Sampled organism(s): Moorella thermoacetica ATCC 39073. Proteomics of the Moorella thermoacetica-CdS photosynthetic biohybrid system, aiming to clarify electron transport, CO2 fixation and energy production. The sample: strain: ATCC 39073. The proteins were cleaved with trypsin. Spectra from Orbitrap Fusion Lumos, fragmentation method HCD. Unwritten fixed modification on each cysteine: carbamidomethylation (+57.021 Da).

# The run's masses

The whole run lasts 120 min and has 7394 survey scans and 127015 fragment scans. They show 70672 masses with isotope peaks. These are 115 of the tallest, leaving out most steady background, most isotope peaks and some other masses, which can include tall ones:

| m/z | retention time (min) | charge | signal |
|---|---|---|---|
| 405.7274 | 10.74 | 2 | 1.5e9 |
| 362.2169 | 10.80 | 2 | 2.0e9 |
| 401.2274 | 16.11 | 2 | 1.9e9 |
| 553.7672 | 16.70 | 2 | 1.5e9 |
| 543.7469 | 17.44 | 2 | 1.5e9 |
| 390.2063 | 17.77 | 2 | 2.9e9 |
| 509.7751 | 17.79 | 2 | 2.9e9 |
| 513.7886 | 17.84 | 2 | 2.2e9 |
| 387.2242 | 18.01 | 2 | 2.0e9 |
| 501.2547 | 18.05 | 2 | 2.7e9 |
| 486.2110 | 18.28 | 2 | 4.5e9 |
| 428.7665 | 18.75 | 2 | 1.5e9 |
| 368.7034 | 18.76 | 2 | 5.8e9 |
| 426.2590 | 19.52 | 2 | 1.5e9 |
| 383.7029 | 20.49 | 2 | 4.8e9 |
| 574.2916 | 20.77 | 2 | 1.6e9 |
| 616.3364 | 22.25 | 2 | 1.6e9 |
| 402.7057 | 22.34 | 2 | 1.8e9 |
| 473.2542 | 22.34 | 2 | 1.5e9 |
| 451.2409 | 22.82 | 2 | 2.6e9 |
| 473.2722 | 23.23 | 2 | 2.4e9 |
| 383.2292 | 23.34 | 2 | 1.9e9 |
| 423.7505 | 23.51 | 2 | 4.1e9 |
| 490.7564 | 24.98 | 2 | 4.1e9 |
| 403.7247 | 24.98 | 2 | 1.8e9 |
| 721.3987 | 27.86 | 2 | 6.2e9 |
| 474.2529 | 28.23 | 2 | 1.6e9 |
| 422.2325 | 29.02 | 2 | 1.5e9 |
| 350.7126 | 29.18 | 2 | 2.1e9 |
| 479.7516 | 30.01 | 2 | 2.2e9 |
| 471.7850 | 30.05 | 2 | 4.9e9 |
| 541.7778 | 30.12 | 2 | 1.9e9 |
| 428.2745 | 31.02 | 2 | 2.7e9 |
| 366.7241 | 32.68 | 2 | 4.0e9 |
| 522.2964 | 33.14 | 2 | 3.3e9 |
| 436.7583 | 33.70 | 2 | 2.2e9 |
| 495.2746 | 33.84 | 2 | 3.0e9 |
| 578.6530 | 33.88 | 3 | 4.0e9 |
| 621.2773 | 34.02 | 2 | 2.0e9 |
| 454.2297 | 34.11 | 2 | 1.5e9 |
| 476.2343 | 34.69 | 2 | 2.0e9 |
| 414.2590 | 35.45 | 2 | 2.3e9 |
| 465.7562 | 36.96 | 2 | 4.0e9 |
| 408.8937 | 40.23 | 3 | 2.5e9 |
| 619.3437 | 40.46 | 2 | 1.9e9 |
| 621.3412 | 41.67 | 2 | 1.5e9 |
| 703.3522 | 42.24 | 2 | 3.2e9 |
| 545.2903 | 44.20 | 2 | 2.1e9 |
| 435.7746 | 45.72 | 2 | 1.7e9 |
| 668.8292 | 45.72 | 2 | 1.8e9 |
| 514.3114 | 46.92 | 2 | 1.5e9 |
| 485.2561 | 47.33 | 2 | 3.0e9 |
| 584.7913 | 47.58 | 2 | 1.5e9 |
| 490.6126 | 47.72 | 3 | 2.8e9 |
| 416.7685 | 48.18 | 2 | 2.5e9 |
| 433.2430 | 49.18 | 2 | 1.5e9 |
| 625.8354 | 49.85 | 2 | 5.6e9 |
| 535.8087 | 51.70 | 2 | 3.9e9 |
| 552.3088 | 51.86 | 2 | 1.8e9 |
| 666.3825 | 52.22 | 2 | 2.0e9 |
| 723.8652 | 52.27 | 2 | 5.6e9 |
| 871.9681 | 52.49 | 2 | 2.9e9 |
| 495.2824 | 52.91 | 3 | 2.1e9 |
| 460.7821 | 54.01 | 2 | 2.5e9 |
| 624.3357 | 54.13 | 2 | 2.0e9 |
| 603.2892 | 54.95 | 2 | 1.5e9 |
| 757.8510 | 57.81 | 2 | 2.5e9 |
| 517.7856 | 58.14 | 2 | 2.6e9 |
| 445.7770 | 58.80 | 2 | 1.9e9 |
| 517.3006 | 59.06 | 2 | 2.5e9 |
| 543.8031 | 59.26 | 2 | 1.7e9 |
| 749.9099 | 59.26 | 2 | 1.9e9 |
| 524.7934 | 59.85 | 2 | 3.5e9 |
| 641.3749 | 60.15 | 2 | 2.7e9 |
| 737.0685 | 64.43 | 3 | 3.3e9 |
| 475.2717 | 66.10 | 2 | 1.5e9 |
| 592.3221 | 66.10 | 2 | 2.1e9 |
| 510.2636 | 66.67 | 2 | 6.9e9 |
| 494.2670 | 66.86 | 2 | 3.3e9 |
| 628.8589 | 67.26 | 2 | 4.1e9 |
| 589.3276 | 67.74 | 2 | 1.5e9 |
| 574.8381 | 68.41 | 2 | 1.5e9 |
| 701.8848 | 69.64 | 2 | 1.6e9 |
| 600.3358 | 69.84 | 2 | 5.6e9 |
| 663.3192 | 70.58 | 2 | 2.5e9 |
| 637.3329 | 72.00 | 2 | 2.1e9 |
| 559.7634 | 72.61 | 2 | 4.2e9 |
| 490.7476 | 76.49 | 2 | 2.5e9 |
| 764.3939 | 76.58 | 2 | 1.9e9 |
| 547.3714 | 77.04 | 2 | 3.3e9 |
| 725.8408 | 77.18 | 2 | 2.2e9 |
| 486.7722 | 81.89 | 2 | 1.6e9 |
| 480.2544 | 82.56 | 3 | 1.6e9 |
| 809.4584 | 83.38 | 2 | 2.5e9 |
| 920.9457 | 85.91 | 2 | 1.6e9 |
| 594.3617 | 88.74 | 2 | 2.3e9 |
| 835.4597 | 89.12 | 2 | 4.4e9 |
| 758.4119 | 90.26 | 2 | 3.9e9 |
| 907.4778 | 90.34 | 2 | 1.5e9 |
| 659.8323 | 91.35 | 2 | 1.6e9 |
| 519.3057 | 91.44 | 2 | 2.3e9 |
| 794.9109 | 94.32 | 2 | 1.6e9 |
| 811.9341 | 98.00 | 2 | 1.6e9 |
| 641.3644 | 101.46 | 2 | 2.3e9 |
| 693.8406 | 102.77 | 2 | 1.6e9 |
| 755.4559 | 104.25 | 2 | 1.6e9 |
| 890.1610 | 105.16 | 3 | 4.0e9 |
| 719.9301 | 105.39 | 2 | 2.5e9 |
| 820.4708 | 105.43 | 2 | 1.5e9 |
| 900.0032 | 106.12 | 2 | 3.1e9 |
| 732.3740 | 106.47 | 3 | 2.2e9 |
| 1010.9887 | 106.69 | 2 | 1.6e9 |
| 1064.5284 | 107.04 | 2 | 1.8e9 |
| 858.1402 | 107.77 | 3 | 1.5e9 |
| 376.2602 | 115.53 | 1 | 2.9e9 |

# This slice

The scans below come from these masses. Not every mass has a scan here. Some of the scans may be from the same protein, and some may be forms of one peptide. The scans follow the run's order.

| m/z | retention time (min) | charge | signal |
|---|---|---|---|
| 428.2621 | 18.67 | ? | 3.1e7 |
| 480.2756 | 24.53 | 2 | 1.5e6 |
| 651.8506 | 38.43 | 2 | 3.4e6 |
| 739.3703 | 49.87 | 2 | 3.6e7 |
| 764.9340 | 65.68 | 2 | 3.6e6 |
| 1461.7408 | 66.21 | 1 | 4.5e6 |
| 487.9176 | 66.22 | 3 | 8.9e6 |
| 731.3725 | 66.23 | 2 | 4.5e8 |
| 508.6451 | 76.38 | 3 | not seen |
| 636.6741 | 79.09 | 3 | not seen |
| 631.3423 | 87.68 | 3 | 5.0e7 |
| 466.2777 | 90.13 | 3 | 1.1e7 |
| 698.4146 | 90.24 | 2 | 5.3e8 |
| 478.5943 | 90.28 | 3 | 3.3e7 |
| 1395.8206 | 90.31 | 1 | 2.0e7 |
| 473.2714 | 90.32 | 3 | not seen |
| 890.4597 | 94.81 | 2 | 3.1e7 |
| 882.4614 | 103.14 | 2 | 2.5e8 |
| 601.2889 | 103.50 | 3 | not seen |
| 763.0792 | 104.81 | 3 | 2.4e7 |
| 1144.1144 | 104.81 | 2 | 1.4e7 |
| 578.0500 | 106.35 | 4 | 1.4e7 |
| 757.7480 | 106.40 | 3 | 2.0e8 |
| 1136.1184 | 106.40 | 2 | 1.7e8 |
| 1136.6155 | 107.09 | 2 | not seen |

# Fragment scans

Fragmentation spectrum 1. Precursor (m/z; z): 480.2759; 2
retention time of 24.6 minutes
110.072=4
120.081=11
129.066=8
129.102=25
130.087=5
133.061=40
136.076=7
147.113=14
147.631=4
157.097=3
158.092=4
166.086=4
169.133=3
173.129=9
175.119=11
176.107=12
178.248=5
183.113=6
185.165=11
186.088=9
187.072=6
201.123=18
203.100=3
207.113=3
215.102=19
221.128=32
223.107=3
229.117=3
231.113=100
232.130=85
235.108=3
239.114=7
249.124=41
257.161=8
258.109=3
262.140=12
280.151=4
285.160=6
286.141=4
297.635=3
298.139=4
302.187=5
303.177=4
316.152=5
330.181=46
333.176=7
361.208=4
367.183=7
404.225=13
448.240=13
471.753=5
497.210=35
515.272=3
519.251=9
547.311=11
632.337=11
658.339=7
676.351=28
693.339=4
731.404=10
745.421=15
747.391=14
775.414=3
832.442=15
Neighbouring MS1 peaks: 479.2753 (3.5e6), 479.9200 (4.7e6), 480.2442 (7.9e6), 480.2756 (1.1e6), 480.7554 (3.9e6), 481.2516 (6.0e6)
Sequence: VITEEAGLK
How sure: 0.35
Runners-up: other (0.65)
Protein: Chaperonin GroEL 2 (groEL2, Q2RGL8), if the peptide is right
Identified fragments: y1-H2O (129.10); y7 (747.39); y1 (147.11); a2 (185.17); y1-NH3 (130.09); parent-NH3++ (471.75)

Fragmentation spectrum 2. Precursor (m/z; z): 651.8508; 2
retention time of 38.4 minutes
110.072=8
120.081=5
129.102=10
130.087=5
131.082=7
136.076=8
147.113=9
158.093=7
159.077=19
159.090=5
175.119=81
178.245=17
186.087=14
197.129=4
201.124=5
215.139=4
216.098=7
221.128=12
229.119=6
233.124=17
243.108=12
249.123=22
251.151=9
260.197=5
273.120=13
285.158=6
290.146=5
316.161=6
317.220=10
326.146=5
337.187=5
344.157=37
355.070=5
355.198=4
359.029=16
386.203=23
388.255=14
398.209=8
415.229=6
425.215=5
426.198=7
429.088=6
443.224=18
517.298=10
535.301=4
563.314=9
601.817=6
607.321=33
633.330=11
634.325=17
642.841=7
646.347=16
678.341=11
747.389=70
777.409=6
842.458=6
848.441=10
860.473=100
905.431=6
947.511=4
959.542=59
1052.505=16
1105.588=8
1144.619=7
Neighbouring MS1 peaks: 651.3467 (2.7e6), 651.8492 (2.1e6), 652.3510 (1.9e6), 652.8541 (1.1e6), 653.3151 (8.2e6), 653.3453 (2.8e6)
Sequence: TGGQVITEEAGLK
How sure: 0.99
Runners-up: none
Protein: Chaperonin GroEL 2 (groEL2, Q2RGL8)
Identified fragments: y8 (860.47); y7 (747.39); y9 (959.54); b4 (344.16); b2 (159.08); b5 (443.22); y6 (646.35); internal GQ (186.09); y4 (388.26); internal GGQ (243.11); y1-H2O (129.10); y3 (317.22); y5 (517.30); y1 (147.11); internal GQ-CO (158.09); parent-H2O++ (642.84); a2 (131.08); b3 (216.10); b5-NH3 (426.20); y11 (1144.62); a5 (415.23); a4 (316.16); y8-H2O (842.46); internal GQV (285.16); y2 (260.20); b4-H2O (326.15); b5-H2O (425.22); y1-NH3 (130.09); internal IT-H2O (197.13); internal IT (215.14); y10-H2O++ (535.30)

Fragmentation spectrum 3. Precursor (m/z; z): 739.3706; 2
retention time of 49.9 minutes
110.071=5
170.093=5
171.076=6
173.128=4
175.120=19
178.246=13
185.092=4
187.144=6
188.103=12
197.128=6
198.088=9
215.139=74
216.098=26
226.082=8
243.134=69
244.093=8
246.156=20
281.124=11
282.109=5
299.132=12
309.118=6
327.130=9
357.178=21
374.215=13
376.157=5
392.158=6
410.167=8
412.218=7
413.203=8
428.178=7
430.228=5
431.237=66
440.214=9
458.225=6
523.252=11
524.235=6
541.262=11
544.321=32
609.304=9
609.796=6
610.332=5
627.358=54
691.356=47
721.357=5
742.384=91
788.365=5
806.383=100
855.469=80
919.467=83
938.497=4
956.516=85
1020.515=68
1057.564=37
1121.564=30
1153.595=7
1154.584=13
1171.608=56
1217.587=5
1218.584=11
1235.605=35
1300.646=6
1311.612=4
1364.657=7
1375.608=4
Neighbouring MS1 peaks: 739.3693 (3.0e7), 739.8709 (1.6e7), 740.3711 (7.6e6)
Sequence: LENTTLDM(ox)LGQAR
How sure: 0.99
Runners-up: none
Protein: Chaperonin GroEL 2 (groEL2, Q2RGL8)
Identified fragments: y7 (806.38); y7-CH4SO (742.38); y9-CH4SO (956.52); y8 (919.47); y8-CH4SO (855.47); a2 (215.14); b2 (243.13); y9 (1020.52); y4 (431.24); y11-CH4SO (1171.61); y6-CH4SO (627.36); y6 (691.36); y10-CH4SO (1057.56); y11 (1235.61); y5 (544.32); y10 (1121.56); internal NT (216.10); b3 (357.18); y2 (246.16); y1 (175.12); y3 (374.22); internal NT-CO (188.10); b5-H2O (541.26); y11-NH3 (1218.58); y11-H2O++ (609.30); internal NT-H2O (198.09); b4-H2O (440.21); internal EN-H2O (226.08); internal EN (244.09); y12 (1364.66); b4 (458.23); y12-CH4SO (1300.65); y11-NH3++ (609.80); y11-H2O (1217.59); internal LDM(ox) (376.16); a4 (430.23)

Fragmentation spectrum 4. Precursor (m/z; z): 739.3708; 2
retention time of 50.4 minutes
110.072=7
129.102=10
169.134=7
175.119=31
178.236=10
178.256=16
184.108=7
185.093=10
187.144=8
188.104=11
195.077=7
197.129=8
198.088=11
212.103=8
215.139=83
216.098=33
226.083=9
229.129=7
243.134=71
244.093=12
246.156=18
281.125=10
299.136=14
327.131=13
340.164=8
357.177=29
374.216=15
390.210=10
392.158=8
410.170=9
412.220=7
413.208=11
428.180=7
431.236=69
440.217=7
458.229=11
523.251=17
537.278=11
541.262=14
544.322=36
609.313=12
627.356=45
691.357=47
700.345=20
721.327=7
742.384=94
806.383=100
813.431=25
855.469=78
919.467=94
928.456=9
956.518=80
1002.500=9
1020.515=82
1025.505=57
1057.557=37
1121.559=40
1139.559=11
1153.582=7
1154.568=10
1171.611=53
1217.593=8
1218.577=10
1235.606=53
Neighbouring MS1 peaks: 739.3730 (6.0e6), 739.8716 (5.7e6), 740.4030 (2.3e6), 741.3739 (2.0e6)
The same precursor as scan 3 and at about the same time. Recurring here: that scan's y4, y5, y6, y7, y8, y9, y10 and y11.
Sequence: LENTTLDM(ox)LGQAR
How sure: 0.99
Runners-up: none
Protein: Chaperonin GroEL 2 (groEL2, Q2RGL8)
Identified fragments: y7 (806.38); y7-CH4SO (742.38); y8 (919.47); a2 (215.14); y9 (1020.52); y9-CH4SO (956.52); y8-CH4SO (855.47); b2 (243.13); y4 (431.24); y11-CH4SO (1171.61); y11 (1235.61); y6 (691.36); y6-CH4SO (627.36); y10 (1121.56); y5 (544.32); internal NT (216.10); y1 (175.12); b3 (357.18); y2 (246.16); y3 (374.22); b5-H2O (541.26); internal EN (244.09); b4 (458.23); internal NT-H2O (198.09); internal NT-CO (188.10); y11-NH3 (1218.58); internal EN-H2O (226.08); y9-H2O (1002.50); y11-H2O (1217.59); b4-H2O (440.22); y2-NH3 (229.13)

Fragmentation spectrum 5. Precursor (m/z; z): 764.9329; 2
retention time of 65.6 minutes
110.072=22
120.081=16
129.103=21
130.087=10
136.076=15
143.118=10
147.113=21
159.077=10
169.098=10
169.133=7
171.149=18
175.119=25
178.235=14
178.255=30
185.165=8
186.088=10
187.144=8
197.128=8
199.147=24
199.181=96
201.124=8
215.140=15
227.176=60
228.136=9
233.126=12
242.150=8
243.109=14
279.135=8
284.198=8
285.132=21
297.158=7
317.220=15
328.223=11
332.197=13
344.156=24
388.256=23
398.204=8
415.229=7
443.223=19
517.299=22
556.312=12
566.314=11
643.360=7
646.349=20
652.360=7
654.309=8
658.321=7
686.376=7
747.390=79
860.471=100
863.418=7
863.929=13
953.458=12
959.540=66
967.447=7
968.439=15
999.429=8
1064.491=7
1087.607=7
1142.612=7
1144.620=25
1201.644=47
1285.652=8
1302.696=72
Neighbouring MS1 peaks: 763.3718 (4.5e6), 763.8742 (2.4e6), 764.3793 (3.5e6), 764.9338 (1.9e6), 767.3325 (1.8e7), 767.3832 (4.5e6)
Against scan 2, the neutral mass is about 226.16 Da heavier. The peaks in common include scan 2's y3, y4, y5, y6, y7, y8, y9 and y11.
Sequence: ILTGGQVITEEAGLK
How sure: 0.99
Runners-up: none
Protein: Chaperonin GroEL 2 (groEL2, Q2RGL8)
Identified fragments: y8 (860.47); a2 (199.18); y7 (747.39); y13 (1302.70); y9 (959.54); b2 (227.18); y12 (1201.64); y11 (1144.62); internal TGGQ (344.16); y4 (388.26); y5 (517.30); y1 (147.11); y1-H2O (129.10); y6 (646.35); y3 (317.22); internal LT (215.14); internal GGQ (243.11); b3 (328.22); y1-NH3 (130.09); internal TG (159.08); internal GQ (186.09); internal QV (228.14); internal AGL (242.15); internal LT-H2O (197.13); y13-NH3 (1285.65); internal LT-CO (187.14); b7-NH3 (652.36); y10 (1087.61)

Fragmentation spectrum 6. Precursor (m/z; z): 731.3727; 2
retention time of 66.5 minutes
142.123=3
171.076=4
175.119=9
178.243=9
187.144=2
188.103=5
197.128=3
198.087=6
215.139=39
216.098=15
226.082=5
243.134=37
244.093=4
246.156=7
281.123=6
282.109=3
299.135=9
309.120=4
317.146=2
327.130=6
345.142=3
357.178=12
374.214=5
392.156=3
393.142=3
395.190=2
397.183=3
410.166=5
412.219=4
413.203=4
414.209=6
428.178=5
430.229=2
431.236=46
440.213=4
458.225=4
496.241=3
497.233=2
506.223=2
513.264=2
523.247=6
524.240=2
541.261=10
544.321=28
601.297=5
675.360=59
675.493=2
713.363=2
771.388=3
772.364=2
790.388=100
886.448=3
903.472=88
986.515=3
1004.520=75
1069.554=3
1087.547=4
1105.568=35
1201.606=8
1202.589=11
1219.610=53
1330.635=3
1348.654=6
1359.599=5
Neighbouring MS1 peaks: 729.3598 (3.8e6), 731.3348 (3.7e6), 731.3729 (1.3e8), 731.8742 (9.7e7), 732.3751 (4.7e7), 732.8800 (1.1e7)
Against scan 3, this peptide measures about 16.00 Da lighter. Shared peaks include scan 3's b2, b3, b4, y1, y2, y3, y4 and y5. Moved by the same mass: scan 3's y6 to 675.36, y7 to 790.39, y8 to 903.47, y9 to 1004.52, y10 to 1105.57.
Sequence: LENTTLDMLGQAR
How sure: 0.99
Runners-up: none
Protein: Chaperonin GroEL 2 (groEL2, Q2RGL8)
Identified fragments: y7 (790.39); y8 (903.47); y9 (1004.52); y6 (675.36); y11 (1219.61); y4 (431.24); a2 (215.14); b2 (243.13); y10 (1105.57); y5 (544.32); internal NT (216.10); b3 (357.18); y11-NH3 (1202.59); b5-H2O (541.26); internal NTT-H2O (299.14); y1 (175.12); y11-H2O (1201.61); y2 (246.16); internal ENT-H2O (327.13); internal NT-H2O (198.09); y4-NH3 (414.21); y12 (1348.65); y3 (374.21); internal NT-CO (188.10); internal EN-H2O (226.08); internal EN (244.09); b4-H2O (440.21); b4 (458.23); y10-H2O (1087.55); y9-H2O (986.52); y8-NH3 (886.45); y12-H2O (1330.64); internal ENT (345.14); internal NTT (317.15); a4 (430.23)

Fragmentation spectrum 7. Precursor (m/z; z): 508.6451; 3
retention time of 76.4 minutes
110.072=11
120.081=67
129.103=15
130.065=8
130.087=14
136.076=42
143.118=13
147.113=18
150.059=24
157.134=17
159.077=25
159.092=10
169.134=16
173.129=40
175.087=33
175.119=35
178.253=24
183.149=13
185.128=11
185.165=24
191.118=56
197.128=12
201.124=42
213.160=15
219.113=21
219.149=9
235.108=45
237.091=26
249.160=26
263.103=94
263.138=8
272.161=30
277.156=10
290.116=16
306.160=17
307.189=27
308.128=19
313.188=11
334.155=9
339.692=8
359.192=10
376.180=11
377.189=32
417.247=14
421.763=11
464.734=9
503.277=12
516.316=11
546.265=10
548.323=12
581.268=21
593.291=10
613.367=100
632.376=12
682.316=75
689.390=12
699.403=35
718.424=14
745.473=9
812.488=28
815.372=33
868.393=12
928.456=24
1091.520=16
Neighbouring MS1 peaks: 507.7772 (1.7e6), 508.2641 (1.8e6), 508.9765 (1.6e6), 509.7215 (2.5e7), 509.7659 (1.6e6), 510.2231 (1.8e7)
Sequence: KITAVADLVPVLER
How sure: 0.90
Runners-up: none
Protein: Chaperonin GroEL 2 (groEL2, Q2RGL8)
Identified fragments: y5 (613.37); y1 (175.12); b7 (699.40); b8 (812.49); y5++ (307.19); y3 (417.25); y4 (516.32)

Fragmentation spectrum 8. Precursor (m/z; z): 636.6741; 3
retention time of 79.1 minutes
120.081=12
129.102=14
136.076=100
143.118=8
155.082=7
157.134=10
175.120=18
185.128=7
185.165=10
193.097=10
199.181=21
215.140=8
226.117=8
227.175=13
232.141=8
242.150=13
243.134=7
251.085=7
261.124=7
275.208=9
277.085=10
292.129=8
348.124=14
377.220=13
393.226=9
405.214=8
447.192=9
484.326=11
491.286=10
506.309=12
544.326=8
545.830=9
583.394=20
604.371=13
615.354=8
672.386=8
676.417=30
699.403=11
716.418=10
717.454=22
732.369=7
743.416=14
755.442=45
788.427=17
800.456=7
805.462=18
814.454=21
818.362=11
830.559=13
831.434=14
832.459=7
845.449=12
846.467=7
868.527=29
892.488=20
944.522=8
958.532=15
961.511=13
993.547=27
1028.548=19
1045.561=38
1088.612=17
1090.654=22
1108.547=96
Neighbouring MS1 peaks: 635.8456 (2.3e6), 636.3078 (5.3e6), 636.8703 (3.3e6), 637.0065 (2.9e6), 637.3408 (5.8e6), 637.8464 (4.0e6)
Sequence: M(ox)EAVLEEPYILITDKK
How sure: 0.99
Runners-up: none
Protein: Chaperonin GroEL 2 (groEL2, Q2RGL8)
Identified fragments: imm Y (136.08); y6 (717.45); y9 (1090.65); b3 (348.12); y1-H2O (129.10); y5 (604.37); b7 (818.36); b2 (277.09); y4 (491.29); y9++ (545.83); y2 (275.21); b4 (447.19)
Apparently also in the isolation window: LAGYLGDVPLVR (2+, m/z 636.87): y1 (175.12); b2 (185.13); b3 (242.15); b4 (405.21); y4 (484.33); y5 (583.39); y7 (755.44); y8 (868.53); y10 (1088.61)

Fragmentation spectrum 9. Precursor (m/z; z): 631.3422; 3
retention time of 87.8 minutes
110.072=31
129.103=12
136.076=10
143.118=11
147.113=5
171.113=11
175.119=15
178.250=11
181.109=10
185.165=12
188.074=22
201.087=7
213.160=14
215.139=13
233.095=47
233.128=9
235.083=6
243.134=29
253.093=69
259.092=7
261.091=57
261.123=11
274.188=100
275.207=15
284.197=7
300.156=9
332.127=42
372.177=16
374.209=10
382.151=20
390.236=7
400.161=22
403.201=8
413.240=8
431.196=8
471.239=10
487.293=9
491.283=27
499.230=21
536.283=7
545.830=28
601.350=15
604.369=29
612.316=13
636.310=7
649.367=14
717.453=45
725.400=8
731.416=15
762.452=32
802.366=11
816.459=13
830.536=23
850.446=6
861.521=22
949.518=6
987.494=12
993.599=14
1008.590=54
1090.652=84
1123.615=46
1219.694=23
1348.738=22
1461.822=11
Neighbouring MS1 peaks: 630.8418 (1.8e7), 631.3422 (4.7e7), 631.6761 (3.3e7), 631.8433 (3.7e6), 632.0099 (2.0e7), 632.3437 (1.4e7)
Relative to scan 8, this peptide measures about 16.00 Da lighter. Shared peaks include that scan's y2, y4, y5, y6, y9 and y9++. Moved by the same mass: scan 8's b2 to 261.09, b3 to 332.13, b4 to 431.20, b7 to 802.37.
Sequence: MEAVLEEPYILITDKK
How sure: 0.99
Runners-up: none
Protein: Chaperonin GroEL 2 (groEL2, Q2RGL8)
Identified fragments: y9 (1090.65); b2 (261.09); a2 (233.10); y6 (717.45); b3 (332.13); y5 (604.37); internal LE (243.13); y9++ (545.83); y4 (491.28); y7 (830.54); y10 (1219.69); y11 (1348.74); internal LEE (372.18); y12++ (731.42); y2 (275.21); y10-H2O++ (601.35); internal VL (213.16); y8 (993.60); internal IT (215.14); internal VL-CO (185.17); y1-H2O (129.10); internal AV-CO (143.12); y12 (1461.82); internal PY (261.12); internal AV (171.11); b7 (802.37); imm Y (136.08); internal PYI (374.21); internal PY-CO (233.13); internal PYIL (487.29); internal EAV (300.16); internal EAVL (413.24); b4 (431.20); a4 (403.20); y3 (390.24); internal EA (201.09); internal EE (259.09); internal AVL (284.20); y1 (147.11)
Apparently also in the isolation window: HDFVLLFDVR (2+, m/z 630.84): y1 (175.12); b2 (253.09); y2 (274.19); b3 (400.16); b4 (499.23); y4 (536.28); b5 (612.32); y5 (649.37); b6 (725.40); y6 (762.45); y7 (861.52); b8 (987.49); y8 (1008.59); y9 (1123.62)

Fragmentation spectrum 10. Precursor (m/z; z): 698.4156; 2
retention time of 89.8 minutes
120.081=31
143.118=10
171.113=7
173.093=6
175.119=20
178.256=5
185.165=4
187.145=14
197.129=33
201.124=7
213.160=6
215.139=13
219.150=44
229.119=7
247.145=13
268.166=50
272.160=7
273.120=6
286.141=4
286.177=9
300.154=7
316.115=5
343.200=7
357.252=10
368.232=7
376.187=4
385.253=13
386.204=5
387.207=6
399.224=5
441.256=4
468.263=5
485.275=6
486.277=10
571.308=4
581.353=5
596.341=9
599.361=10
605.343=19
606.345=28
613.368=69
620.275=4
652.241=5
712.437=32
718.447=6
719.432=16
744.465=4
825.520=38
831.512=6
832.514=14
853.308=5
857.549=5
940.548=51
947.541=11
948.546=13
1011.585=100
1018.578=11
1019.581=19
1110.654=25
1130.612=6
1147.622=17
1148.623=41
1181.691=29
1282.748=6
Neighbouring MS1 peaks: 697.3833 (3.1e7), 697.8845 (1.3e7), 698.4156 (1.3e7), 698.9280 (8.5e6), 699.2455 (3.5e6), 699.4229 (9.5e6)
Compared with scan 7, the neutral mass is about 128.10 Da lighter. The peaks in common include scan 7's y1 and y5. Shifted by that mass: scan 7's b7 to 571.31 (b6 here).
Sequence: ITAVADLVPVLER
How sure: 0.99
Runners-up: none
Protein: Chaperonin GroEL 2 (groEL2, Q2RGL8)
Identified fragments: y9 (1011.59); y5 (613.37); y8 (940.55); b3-H2O (268.17); y7 (825.52); b2-H2O (197.13); y6 (712.44); y11 (1181.69); y10 (1110.65); y1 (175.12); a2 (187.15); b2 (215.14); internal AV-CO (143.12); b3 (286.18); y5-NH3 (596.34); internal AV (171.11); internal DL (229.12); internal TAV (272.16); internal DL-CO (201.12); internal TAVA (343.20); internal ADL (300.15); internal LV (213.16); internal TA (173.09); y12 (1282.75); internal VADL (399.22); internal LV-CO (185.17); b6 (571.31); internal VAD (286.14)

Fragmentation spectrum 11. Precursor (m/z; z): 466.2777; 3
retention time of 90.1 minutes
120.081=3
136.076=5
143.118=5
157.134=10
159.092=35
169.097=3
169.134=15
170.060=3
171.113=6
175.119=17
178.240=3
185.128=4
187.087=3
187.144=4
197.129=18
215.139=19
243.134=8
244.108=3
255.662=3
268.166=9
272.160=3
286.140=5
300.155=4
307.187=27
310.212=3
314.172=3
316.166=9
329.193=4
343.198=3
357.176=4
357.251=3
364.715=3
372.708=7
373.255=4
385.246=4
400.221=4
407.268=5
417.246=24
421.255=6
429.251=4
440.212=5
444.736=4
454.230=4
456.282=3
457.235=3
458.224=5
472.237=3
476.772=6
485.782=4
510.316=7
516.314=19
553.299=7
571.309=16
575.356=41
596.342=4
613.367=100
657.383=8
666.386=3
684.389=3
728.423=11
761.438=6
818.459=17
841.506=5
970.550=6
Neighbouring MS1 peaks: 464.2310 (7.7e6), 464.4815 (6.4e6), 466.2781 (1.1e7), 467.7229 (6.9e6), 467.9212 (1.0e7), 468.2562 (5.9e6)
Sequence: ITAVADLVPVLER via the M+1 peak
How sure: 0.99
Runners-up: none
Protein: Chaperonin GroEL 2 (groEL2, Q2RGL8)
Identified fragments: y5 (613.37); y5++ (307.19); y3 (417.25); y4 (516.31); b2 (215.14); b2-H2O (197.13); y1 (175.12); b6 (571.31); b3-H2O (268.17); internal LE (243.13); b6-H2O (553.30); internal AV (171.11); internal AV-CO (143.12); internal VAD (286.14); internal AVAD (357.18); y5-NH3 (596.34); b4 (385.25); y3-NH3 (400.22); a2 (187.14); internal ADL (300.16); internal TAV (272.16); b7 (684.39); internal LVP (310.21); a4 (357.25); internal TAVA (343.20); b7-H2O (666.39); b5 (456.28)

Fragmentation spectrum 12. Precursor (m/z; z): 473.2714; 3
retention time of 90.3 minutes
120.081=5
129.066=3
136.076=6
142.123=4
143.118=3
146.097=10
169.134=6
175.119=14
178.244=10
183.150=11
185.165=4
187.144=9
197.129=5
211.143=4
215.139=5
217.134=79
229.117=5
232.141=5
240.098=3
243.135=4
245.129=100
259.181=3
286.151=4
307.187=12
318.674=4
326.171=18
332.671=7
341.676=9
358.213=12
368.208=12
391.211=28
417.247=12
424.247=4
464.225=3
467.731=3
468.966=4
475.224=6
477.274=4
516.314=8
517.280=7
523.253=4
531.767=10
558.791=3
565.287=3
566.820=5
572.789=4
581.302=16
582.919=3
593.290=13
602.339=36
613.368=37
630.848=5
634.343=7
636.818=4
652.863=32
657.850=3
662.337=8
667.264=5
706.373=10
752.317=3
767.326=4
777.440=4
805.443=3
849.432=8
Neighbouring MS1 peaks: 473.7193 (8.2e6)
Relative to scan 10, the neutral mass is about 21.98 Da heavier. Recurring here: that scan's b2, y1 and y5. Moved by the same mass: that scan's b6 to 593.29.
Sequence: ITAVADLVPVLER with a sodium ion in place of a proton (+21.982 Da) (unlocalised)
How sure: 0.90
Runners-up: none
Protein: Chaperonin GroEL 2 (groEL2, Q2RGL8)
Identified fragments: y5 (613.37); y11++ (602.34); y12++ (652.86); y1 (175.12); b6 (593.29); y3 (417.25); y5++ (307.19); b7 (706.37); a2 (187.14); y4 (516.31); b2-H2O (197.13); b2 (215.14); y10++ (566.82); y2-H2O (286.15); b8 (805.44)

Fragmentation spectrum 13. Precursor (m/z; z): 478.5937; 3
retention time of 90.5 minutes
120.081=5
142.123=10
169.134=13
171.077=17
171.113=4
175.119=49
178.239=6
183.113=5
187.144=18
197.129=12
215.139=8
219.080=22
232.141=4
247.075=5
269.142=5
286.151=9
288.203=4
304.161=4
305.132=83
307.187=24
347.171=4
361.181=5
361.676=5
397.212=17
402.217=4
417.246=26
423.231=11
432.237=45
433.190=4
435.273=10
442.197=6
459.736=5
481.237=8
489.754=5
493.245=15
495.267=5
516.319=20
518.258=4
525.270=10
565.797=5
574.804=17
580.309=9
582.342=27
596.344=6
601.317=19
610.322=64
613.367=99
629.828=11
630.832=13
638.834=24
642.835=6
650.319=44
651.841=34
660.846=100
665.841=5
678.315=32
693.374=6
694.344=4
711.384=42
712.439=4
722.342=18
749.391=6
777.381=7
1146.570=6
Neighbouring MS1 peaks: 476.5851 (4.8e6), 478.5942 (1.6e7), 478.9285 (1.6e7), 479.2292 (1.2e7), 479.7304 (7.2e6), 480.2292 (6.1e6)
Compared with scan 10, this peptide measures about 37.94 Da heavier. Shared peaks include that scan's b2, y1, y5 and y6.
Sequence: ITAVADLVPVLER with a calcium ion in place of two protons (+37.947 Da) (unlocalised)
How sure: 0.90
Runners-up: none
Protein: Chaperonin GroEL 2 (groEL2, Q2RGL8)
Identified fragments: y12++ (660.85); y5 (613.37); y11++ (610.32); y1 (175.12); y12-H2O++ (651.84); y3 (417.25); y5++ (307.19); y4 (516.32); y11-H2O++ (601.32); b7 (722.34); a2 (187.14); y10++ (574.80); b2-H2O (197.13); y9++ (525.27); y2-H2O (286.15); y8-NH3++ (481.24); b2 (215.14); y5-NH3 (596.34); y8++ (489.75); y10-H2O++ (565.80); y2 (304.16); y6 (712.44); internal AV (171.11); a7 (694.34)

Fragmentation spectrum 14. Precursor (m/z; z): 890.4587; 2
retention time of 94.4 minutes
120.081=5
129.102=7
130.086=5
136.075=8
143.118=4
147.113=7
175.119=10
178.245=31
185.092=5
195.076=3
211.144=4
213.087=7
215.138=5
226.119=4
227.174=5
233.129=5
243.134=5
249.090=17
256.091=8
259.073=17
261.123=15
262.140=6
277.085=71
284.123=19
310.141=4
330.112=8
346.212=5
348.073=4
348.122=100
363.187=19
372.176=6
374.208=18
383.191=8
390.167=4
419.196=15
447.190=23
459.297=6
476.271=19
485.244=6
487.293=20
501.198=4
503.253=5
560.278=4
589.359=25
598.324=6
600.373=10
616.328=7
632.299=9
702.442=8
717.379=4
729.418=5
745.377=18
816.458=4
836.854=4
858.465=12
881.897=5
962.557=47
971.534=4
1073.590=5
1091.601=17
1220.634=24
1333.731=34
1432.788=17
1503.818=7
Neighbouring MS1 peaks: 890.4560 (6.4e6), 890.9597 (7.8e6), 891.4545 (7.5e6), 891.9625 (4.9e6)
Against scan 8, this peptide measures about 128.10 Da lighter. Recurring here: that scan's b2, b3 and b4. Shifted by that mass: scan 8's y2 to 147.11 (y1 here), y4 to 363.19 (y3 here), y5 to 476.27 (y4 here), y6 to 589.36 (y5 here), y9 to 962.56 (y8 here).
Sequence: M(ox)EAVLEEPYILITDK
How sure: 0.99
Runners-up: none
Protein: Chaperonin GroEL 2 (groEL2, Q2RGL8)
Identified fragments: b3 (348.12); b2 (277.09); y8 (962.56); y11 (1333.73); y5 (589.36); y10 (1220.63); b4 (447.19); internal PYIL (487.29); b3-CH4SO (284.12); y3 (363.19); y4 (476.27); internal PYI (374.21); y9 (1091.60); a2 (249.09); y12 (1432.79); b2-H2O (259.07); a4 (419.20); internal PY (261.12); parent-CH4SO++ (858.47); internal PYILI (600.37); b4-CH4SO (383.19); b3-H2O (330.11); y6 (702.44); imm Y (136.08); y1-H2O (129.10); y1 (147.11); y13 (1503.82); b2-CH4SO (213.09); y2 (262.14); internal LEE (372.18); internal PY-CO (233.13); internal IT (215.14); internal EPYI (503.25); internal IL (227.17); internal LE (243.13); y9-H2O (1073.59); y1-NH3 (130.09); internal EPY (390.17); b5 (560.28)

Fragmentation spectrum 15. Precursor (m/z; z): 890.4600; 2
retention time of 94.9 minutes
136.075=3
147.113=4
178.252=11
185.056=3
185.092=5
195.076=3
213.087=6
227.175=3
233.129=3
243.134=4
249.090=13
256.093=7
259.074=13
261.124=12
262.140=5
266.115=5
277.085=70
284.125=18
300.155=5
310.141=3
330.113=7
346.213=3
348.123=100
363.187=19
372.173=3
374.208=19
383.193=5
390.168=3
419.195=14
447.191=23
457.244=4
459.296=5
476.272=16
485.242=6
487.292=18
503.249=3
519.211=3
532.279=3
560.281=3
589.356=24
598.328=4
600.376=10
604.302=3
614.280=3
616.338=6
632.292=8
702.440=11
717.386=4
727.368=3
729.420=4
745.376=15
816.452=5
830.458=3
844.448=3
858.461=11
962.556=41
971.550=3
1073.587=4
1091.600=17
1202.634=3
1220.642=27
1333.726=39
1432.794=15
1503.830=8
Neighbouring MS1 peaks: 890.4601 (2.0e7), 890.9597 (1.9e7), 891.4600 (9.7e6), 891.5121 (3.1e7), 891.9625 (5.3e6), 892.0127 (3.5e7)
Same precursor as scan 14 and at about the same time. Shared peaks include that scan's y5, y6, y8, y9, y10, y11, y12 and y13.
Sequence: M(ox)EAVLEEPYILITDK
How sure: 0.99
Runners-up: none
Protein: Chaperonin GroEL 2 (groEL2, Q2RGL8)
Identified fragments: b3 (348.12); b2 (277.09); y8 (962.56); y11 (1333.73); y10 (1220.64); y5 (589.36); b4 (447.19); y3 (363.19); internal PYI (374.21); internal PYIL (487.29); b3-CH4SO (284.13); y9 (1091.60); y4 (476.27); y12 (1432.79); a4 (419.20); b2-H2O (259.07); a2 (249.09); internal PY (261.12); parent-CH4SO++ (858.46); y6 (702.44); internal PYILI (600.38); y13 (1503.83); b3-H2O (330.11); b2-CH4SO (213.09); b4-CH4SO (383.19); y2 (262.14); internal EAV (300.16); y1 (147.11); internal LE (243.13); y9-H2O (1073.59); internal EPY (390.17); b5 (560.28); internal PY-CO (233.13); y10-H2O (1202.63); imm Y (136.08); internal EPYI (503.25); a5 (532.28); internal EEPY (519.21); internal IL (227.18)

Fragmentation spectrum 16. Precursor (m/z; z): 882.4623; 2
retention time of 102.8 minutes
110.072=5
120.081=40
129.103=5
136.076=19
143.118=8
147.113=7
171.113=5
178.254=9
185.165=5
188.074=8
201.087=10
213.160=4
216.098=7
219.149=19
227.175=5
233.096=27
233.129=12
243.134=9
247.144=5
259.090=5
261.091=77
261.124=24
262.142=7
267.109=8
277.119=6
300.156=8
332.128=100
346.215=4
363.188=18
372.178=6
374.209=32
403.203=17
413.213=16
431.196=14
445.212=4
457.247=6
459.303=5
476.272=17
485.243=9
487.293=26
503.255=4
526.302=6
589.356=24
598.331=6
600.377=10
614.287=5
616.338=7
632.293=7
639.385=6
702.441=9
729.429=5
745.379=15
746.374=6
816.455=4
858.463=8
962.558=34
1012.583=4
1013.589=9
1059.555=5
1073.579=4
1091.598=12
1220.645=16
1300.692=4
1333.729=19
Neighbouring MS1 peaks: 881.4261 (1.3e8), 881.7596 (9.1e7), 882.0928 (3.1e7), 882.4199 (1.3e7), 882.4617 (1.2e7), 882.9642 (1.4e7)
Relative to scan 14, the neutral mass is about 15.99 Da lighter. The peaks in common include that scan's y3, y4, y5, y6, y8, y9, y10 and y11. Shifted by that mass: scan 14's b2 to 261.09, b3 to 332.13, b4 to 431.20.
Sequence: MEAVLEEPYILITDK
How sure: 0.99
Runners-up: none
Protein: Chaperonin GroEL 2 (groEL2, Q2RGL8)
Identified fragments: b3 (332.13); b2 (261.09); y8 (962.56); internal PYI (374.21); a2 (233.10); internal PYIL (487.29); y5 (589.36); internal PY (261.12); y11 (1333.73); imm Y (136.08); y3 (363.19); y4 (476.27); a4 (403.20); y10 (1220.65); b4 (431.20); internal PY-CO (233.13); y9 (1091.60); internal EA (201.09); internal PYILI (600.38); internal LE (243.13); y6 (702.44); internal EAV (300.16); internal AV-CO (143.12); y1 (147.11); y2 (262.14); internal LEE (372.18); y1-H2O (129.10); internal AV (171.11); internal VL-CO (185.17); internal IL (227.18); internal EPYI (503.26); internal VL (213.16)

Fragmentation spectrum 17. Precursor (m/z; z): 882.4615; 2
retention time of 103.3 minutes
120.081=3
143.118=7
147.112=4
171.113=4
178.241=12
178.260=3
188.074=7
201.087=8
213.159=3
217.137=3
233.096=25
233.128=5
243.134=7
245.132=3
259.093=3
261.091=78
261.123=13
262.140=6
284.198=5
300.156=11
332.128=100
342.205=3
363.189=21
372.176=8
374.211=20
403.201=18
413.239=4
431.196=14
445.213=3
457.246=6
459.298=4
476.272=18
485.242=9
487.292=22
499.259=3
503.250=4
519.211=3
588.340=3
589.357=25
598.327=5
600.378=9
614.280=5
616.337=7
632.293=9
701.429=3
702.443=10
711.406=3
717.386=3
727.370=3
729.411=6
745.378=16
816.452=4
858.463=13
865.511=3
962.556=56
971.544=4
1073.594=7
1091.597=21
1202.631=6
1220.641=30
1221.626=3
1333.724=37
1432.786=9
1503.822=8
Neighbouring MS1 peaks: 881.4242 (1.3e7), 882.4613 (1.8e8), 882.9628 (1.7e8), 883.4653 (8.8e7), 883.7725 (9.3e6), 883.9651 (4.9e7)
The same precursor as scan 16. Recurring here: that scan's y3, y4, y5, y6, y8, y9, y10 and y11.
Sequence: MEAVLEEPYILITDK
How sure: 0.99
Runners-up: none
Protein: Chaperonin GroEL 2 (groEL2, Q2RGL8)
Identified fragments: b3 (332.13); b2 (261.09); y8 (962.56); y11 (1333.72); y10 (1220.64); y5 (589.36); a2 (233.10); internal PYIL (487.29); y3 (363.19); y9 (1091.60); y4 (476.27); a4 (403.20); b4 (431.20); internal PY (261.12); internal EAV (300.16); y6 (702.44); internal PYILI (600.38); y12 (1432.79); internal LEE (372.18); internal EA (201.09); y13 (1503.82); internal LE (243.13); internal AV-CO (143.12); y9-H2O (1073.59); y2 (262.14); y10-H2O (1202.63); internal PY-CO (233.13); internal AVL (284.20); y1 (147.11); internal EAVL (413.24); internal EPYI (503.25); internal AV (171.11); internal VL (213.16); y7 (865.51); internal EEPY (519.21); internal EE (259.09)

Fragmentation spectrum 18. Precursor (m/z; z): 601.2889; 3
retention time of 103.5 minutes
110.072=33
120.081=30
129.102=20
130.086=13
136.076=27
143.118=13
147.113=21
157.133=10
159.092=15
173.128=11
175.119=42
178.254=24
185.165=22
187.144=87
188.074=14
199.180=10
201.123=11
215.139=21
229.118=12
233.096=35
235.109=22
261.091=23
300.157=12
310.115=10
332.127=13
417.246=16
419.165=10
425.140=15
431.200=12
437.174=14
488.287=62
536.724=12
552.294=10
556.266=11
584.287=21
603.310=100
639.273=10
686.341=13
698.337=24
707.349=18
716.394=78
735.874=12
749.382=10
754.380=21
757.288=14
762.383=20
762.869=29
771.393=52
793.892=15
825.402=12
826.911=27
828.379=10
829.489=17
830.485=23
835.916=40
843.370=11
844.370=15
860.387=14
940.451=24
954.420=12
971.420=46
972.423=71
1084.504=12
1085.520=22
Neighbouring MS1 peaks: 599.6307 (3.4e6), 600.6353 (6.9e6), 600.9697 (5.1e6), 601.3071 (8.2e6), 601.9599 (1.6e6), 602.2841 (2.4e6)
Sequence: no reliable match

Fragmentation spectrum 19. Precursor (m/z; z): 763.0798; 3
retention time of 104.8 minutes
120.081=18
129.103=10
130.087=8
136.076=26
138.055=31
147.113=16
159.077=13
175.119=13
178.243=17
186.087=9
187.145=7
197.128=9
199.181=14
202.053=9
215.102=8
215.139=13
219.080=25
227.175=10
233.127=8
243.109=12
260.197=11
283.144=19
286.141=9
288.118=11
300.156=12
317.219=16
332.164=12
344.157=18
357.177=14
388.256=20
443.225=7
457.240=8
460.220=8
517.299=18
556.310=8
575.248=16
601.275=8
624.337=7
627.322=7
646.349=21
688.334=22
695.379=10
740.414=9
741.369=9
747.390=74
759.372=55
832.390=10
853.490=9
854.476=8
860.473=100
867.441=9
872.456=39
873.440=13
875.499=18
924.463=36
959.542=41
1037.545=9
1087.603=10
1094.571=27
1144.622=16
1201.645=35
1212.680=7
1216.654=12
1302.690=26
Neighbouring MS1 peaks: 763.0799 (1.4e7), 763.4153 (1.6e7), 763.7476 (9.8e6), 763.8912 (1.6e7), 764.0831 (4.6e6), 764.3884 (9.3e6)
Compared with scan 5, the neutral mass is about 758.37 Da heavier. The peaks in common include that scan's y5, y7, y8, y9, y10, y11, y12 and y13.
Sequence: AM(ox)LQDIAILTGGQVITEEAGLK
How sure: 0.99
Runners-up: none
Protein: Chaperonin GroEL 2 (groEL2, Q2RGL8)
Identified fragments: y8 (860.47); y7 (747.39); b7 (759.37); y9 (959.54); b8 (872.46); y12 (1201.65); y13 (1302.69); b2 (219.08); b6 (688.33); y4 (388.26); internal TGGQ (344.16); y5 (517.30); y1 (147.11); y11 (1144.62); y3 (317.22); b5 (575.25); internal LQD (357.18); internal IL-CO (199.18); internal LT (215.14); internal TG (159.08); internal DIA (300.16); internal GGQ (243.11); b3 (332.16); y2 (260.20); y1-H2O (129.10); internal IL (227.18); y10 (1087.60); internal GQ (186.09); internal LT-H2O (197.13); y1-NH3 (130.09); b4 (460.22); b6-CH4SO (624.34); internal LT-CO (187.15)
Apparently also in the isolation window: VDAFGLGGMDLYIR (2+, m/z 763.89): y1 (175.12); b2 (215.10); b3 (286.14); y7 (867.44); y8 (924.46); y9 (1037.55); y10 (1094.57)

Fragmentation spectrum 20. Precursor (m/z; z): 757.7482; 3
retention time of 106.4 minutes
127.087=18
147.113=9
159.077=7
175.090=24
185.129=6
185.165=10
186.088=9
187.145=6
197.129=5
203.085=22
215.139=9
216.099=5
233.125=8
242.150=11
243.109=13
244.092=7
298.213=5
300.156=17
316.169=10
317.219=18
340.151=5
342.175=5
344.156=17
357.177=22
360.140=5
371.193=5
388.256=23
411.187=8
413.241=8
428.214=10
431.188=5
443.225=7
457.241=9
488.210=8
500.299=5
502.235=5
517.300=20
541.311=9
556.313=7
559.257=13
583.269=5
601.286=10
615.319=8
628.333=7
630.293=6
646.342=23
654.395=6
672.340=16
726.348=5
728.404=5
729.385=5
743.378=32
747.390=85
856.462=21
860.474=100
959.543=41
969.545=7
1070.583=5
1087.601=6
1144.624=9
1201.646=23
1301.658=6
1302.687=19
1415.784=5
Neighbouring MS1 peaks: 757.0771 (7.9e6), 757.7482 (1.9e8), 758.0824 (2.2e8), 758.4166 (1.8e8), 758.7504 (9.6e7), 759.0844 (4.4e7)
Compared with scan 19, the neutral mass is about 15.99 Da lighter. Recurring here: that scan's y5, y7, y8, y9, y10, y11, y12 and y13. Moved by the same mass: that scan's b2 to 203.09, b3 to 316.17, b5 to 559.26, b6 to 672.34, b7 to 743.38.
Sequence: AMLQDIAILTGGQVITEEAGLK
How sure: 0.99
Runners-up: none
Protein: Chaperonin GroEL 2 (groEL2, Q2RGL8)
Identified fragments: y8 (860.47); y7 (747.39); y9 (959.54); b7 (743.38); a2 (175.09); y12 (1201.65); y6 (646.34); y4 (388.26); internal LQD (357.18); b2 (203.09); b8 (856.46); y5 (517.30); y13 (1302.69); y3 (317.22); internal DIA (300.16); internal TGGQ (344.16); b6 (672.34); internal GGQ (243.11); b5 (559.26); internal LQ (242.15); internal QDIA (428.21); b3 (316.17); y11 (1144.62); internal LT (215.14); internal GQ (186.09); y1 (147.11); internal DIAI (413.24); internal QD (244.09); b9 (969.55); internal TG (159.08); y6-H2O (628.33); y10 (1087.60); internal IA (185.13); internal LT-CO (187.15); y14 (1415.78); internal TGG (216.10); internal EAGL (371.19); y7-H2O (729.39); internal LT-H2O (197.13); b7-NH3 (726.35); internal TEE (360.14); internal IAI (298.21)

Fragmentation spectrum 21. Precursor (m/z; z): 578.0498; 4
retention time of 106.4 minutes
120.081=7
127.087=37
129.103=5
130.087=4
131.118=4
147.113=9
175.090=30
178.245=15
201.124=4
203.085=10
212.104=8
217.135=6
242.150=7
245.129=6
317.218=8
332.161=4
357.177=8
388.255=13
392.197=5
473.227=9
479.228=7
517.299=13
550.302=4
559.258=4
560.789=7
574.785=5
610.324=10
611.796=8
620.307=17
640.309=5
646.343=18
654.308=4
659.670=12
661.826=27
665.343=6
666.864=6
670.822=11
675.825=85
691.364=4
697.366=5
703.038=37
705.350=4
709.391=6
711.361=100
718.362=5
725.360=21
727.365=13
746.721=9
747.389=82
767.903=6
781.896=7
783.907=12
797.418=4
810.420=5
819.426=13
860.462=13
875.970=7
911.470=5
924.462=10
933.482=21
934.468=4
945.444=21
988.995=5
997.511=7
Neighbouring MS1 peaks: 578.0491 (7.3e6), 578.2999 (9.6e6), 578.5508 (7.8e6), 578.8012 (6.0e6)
Sequence: unidentified

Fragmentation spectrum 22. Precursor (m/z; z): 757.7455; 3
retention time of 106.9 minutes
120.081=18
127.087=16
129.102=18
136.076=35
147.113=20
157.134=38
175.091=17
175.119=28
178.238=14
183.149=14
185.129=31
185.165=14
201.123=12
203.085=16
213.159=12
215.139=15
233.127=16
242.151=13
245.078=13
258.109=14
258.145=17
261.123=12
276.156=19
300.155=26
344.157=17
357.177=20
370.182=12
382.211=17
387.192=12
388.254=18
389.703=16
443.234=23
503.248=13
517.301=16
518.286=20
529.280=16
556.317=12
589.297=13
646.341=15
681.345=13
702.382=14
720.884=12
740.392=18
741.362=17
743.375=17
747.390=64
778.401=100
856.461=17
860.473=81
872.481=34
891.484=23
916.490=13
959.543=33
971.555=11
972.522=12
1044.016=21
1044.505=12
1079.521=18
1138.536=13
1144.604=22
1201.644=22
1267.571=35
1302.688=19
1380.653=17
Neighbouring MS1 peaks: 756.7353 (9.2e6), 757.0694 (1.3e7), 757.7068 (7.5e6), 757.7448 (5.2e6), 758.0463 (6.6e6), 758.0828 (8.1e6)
The same precursor as scan 20. Recurring here: scan 20's y4, y5, y6, y7, y8, y9, y12 and y13.
Sequence: AMLQDIAILTGGQVITEEAGLK
How sure: 0.99
Runners-up: none
Protein: Chaperonin GroEL 2 (groEL2, Q2RGL8)
Identified fragments: y8 (860.47); y7 (747.39); y9 (959.54); internal DIA (300.16); y12 (1201.64); y1 (147.11); internal LQD (357.18); y13 (1302.69); y4 (388.25); y1-H2O (129.10); b7 (743.38); b8 (856.46); a2 (175.09); internal TGGQ (344.16); b2 (203.09); y5 (517.30); y6 (646.34); internal EAG (258.11); internal AGL (242.15)

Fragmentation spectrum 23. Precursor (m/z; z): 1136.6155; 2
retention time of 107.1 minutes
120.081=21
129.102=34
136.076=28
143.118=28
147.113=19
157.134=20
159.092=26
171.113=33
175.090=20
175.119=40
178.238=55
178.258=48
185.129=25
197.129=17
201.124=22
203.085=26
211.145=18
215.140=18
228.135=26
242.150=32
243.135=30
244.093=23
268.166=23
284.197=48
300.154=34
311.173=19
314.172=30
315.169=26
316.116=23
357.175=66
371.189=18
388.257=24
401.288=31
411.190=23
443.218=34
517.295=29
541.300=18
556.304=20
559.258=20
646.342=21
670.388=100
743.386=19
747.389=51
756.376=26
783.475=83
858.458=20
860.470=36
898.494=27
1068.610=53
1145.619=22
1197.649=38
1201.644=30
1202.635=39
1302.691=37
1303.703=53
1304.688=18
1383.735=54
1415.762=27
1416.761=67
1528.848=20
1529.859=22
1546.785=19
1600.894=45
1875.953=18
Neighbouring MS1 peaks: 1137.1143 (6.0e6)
Sequence: AMLQDIAILTGGQVITEEAGLK via the M+1 peak
How sure: 0.75
Runners-up: AMLQDIAILTGGQ(deam)VITEEAGLK (0.25)
The 1 Da shift has two readings: isotope or deamidation.
Protein: Chaperonin GroEL 2 (groEL2, Q2RGL8)
Identified fragments for the leading candidate: y14 isotope (1416.76); y13 isotope (1303.70); y7 (747.39); y13 (1302.69); y8 (860.47); y1-H2O (129.10); y12 (1201.64); y5 (517.30); y14 (1415.76); b2 (203.09); y4 (388.26); y15 isotope (1529.86); y6 (646.34); y15 (1528.85); b5 (559.26); a2 (175.09); b7 (743.39); y1 (147.11)

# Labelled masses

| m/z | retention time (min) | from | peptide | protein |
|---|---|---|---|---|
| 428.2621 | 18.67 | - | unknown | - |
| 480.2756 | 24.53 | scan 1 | VITEEAGLK (only a guess) | groEL2, if the peptide is right |
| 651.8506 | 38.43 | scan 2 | TGGQVITEEAGLK | groEL2 |
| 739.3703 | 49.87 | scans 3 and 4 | LENTTLDM(ox)LGQAR | groEL2 |
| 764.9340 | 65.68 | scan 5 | ILTGGQVITEEAGLK | groEL2 |
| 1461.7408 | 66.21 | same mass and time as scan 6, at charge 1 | LENTTLDMLGQAR | groEL2 |
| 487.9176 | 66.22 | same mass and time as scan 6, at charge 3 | LENTTLDMLGQAR | groEL2 |
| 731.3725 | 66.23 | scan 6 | LENTTLDMLGQAR | groEL2 |
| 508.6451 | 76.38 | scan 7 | KITAVADLVPVLER | groEL2 |
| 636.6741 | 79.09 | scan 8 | M(ox)EAVLEEPYILITDKK | groEL2 |
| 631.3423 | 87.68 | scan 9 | MEAVLEEPYILITDKK | groEL2 |
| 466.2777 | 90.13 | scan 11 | ITAVADLVPVLER via the M+1 peak | groEL2 |
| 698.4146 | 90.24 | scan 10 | ITAVADLVPVLER | groEL2 |
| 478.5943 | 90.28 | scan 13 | ITAVADLVPVLER with a calcium ion in place of two protons (+37.947 Da) (unlocalised) | groEL2 |
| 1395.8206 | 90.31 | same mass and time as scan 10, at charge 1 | ITAVADLVPVLER | groEL2 |
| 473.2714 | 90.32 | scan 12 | ITAVADLVPVLER + a sodium ion in place of a proton (+21.982 Da) (site open) | groEL2 |
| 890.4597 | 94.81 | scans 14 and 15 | M(ox)EAVLEEPYILITDK | groEL2 |
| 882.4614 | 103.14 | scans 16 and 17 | MEAVLEEPYILITDK | groEL2 |
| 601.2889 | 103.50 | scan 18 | unknown | - |
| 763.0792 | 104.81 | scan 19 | AM(ox)LQDIAILTGGQVITEEAGLK | groEL2 |
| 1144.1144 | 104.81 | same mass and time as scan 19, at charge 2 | AM(ox)LQDIAILTGGQVITEEAGLK | groEL2 |
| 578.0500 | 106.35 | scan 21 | unknown | - |
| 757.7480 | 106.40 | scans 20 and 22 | AMLQDIAILTGGQVITEEAGLK | groEL2 |
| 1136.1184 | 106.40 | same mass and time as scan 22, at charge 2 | AMLQDIAILTGGQVITEEAGLK | groEL2 |
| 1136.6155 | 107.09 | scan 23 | AMLQDIAILTGGQVITEEAGLK via the M+1 peak (uncertain) | groEL2 |

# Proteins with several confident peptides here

- Scans 2, 3, 4, 5, 6, 7, 8, 9, 10, 11, 12, 13, 14, 15, 16, 17, 19, 20, 22 and 23: 8 peptides of Chaperonin GroEL 2 (groEL2, Q2RGL8). These scans cover residues 209-237 and 285-319 of its 536 residues. Scan 1 may belong here too.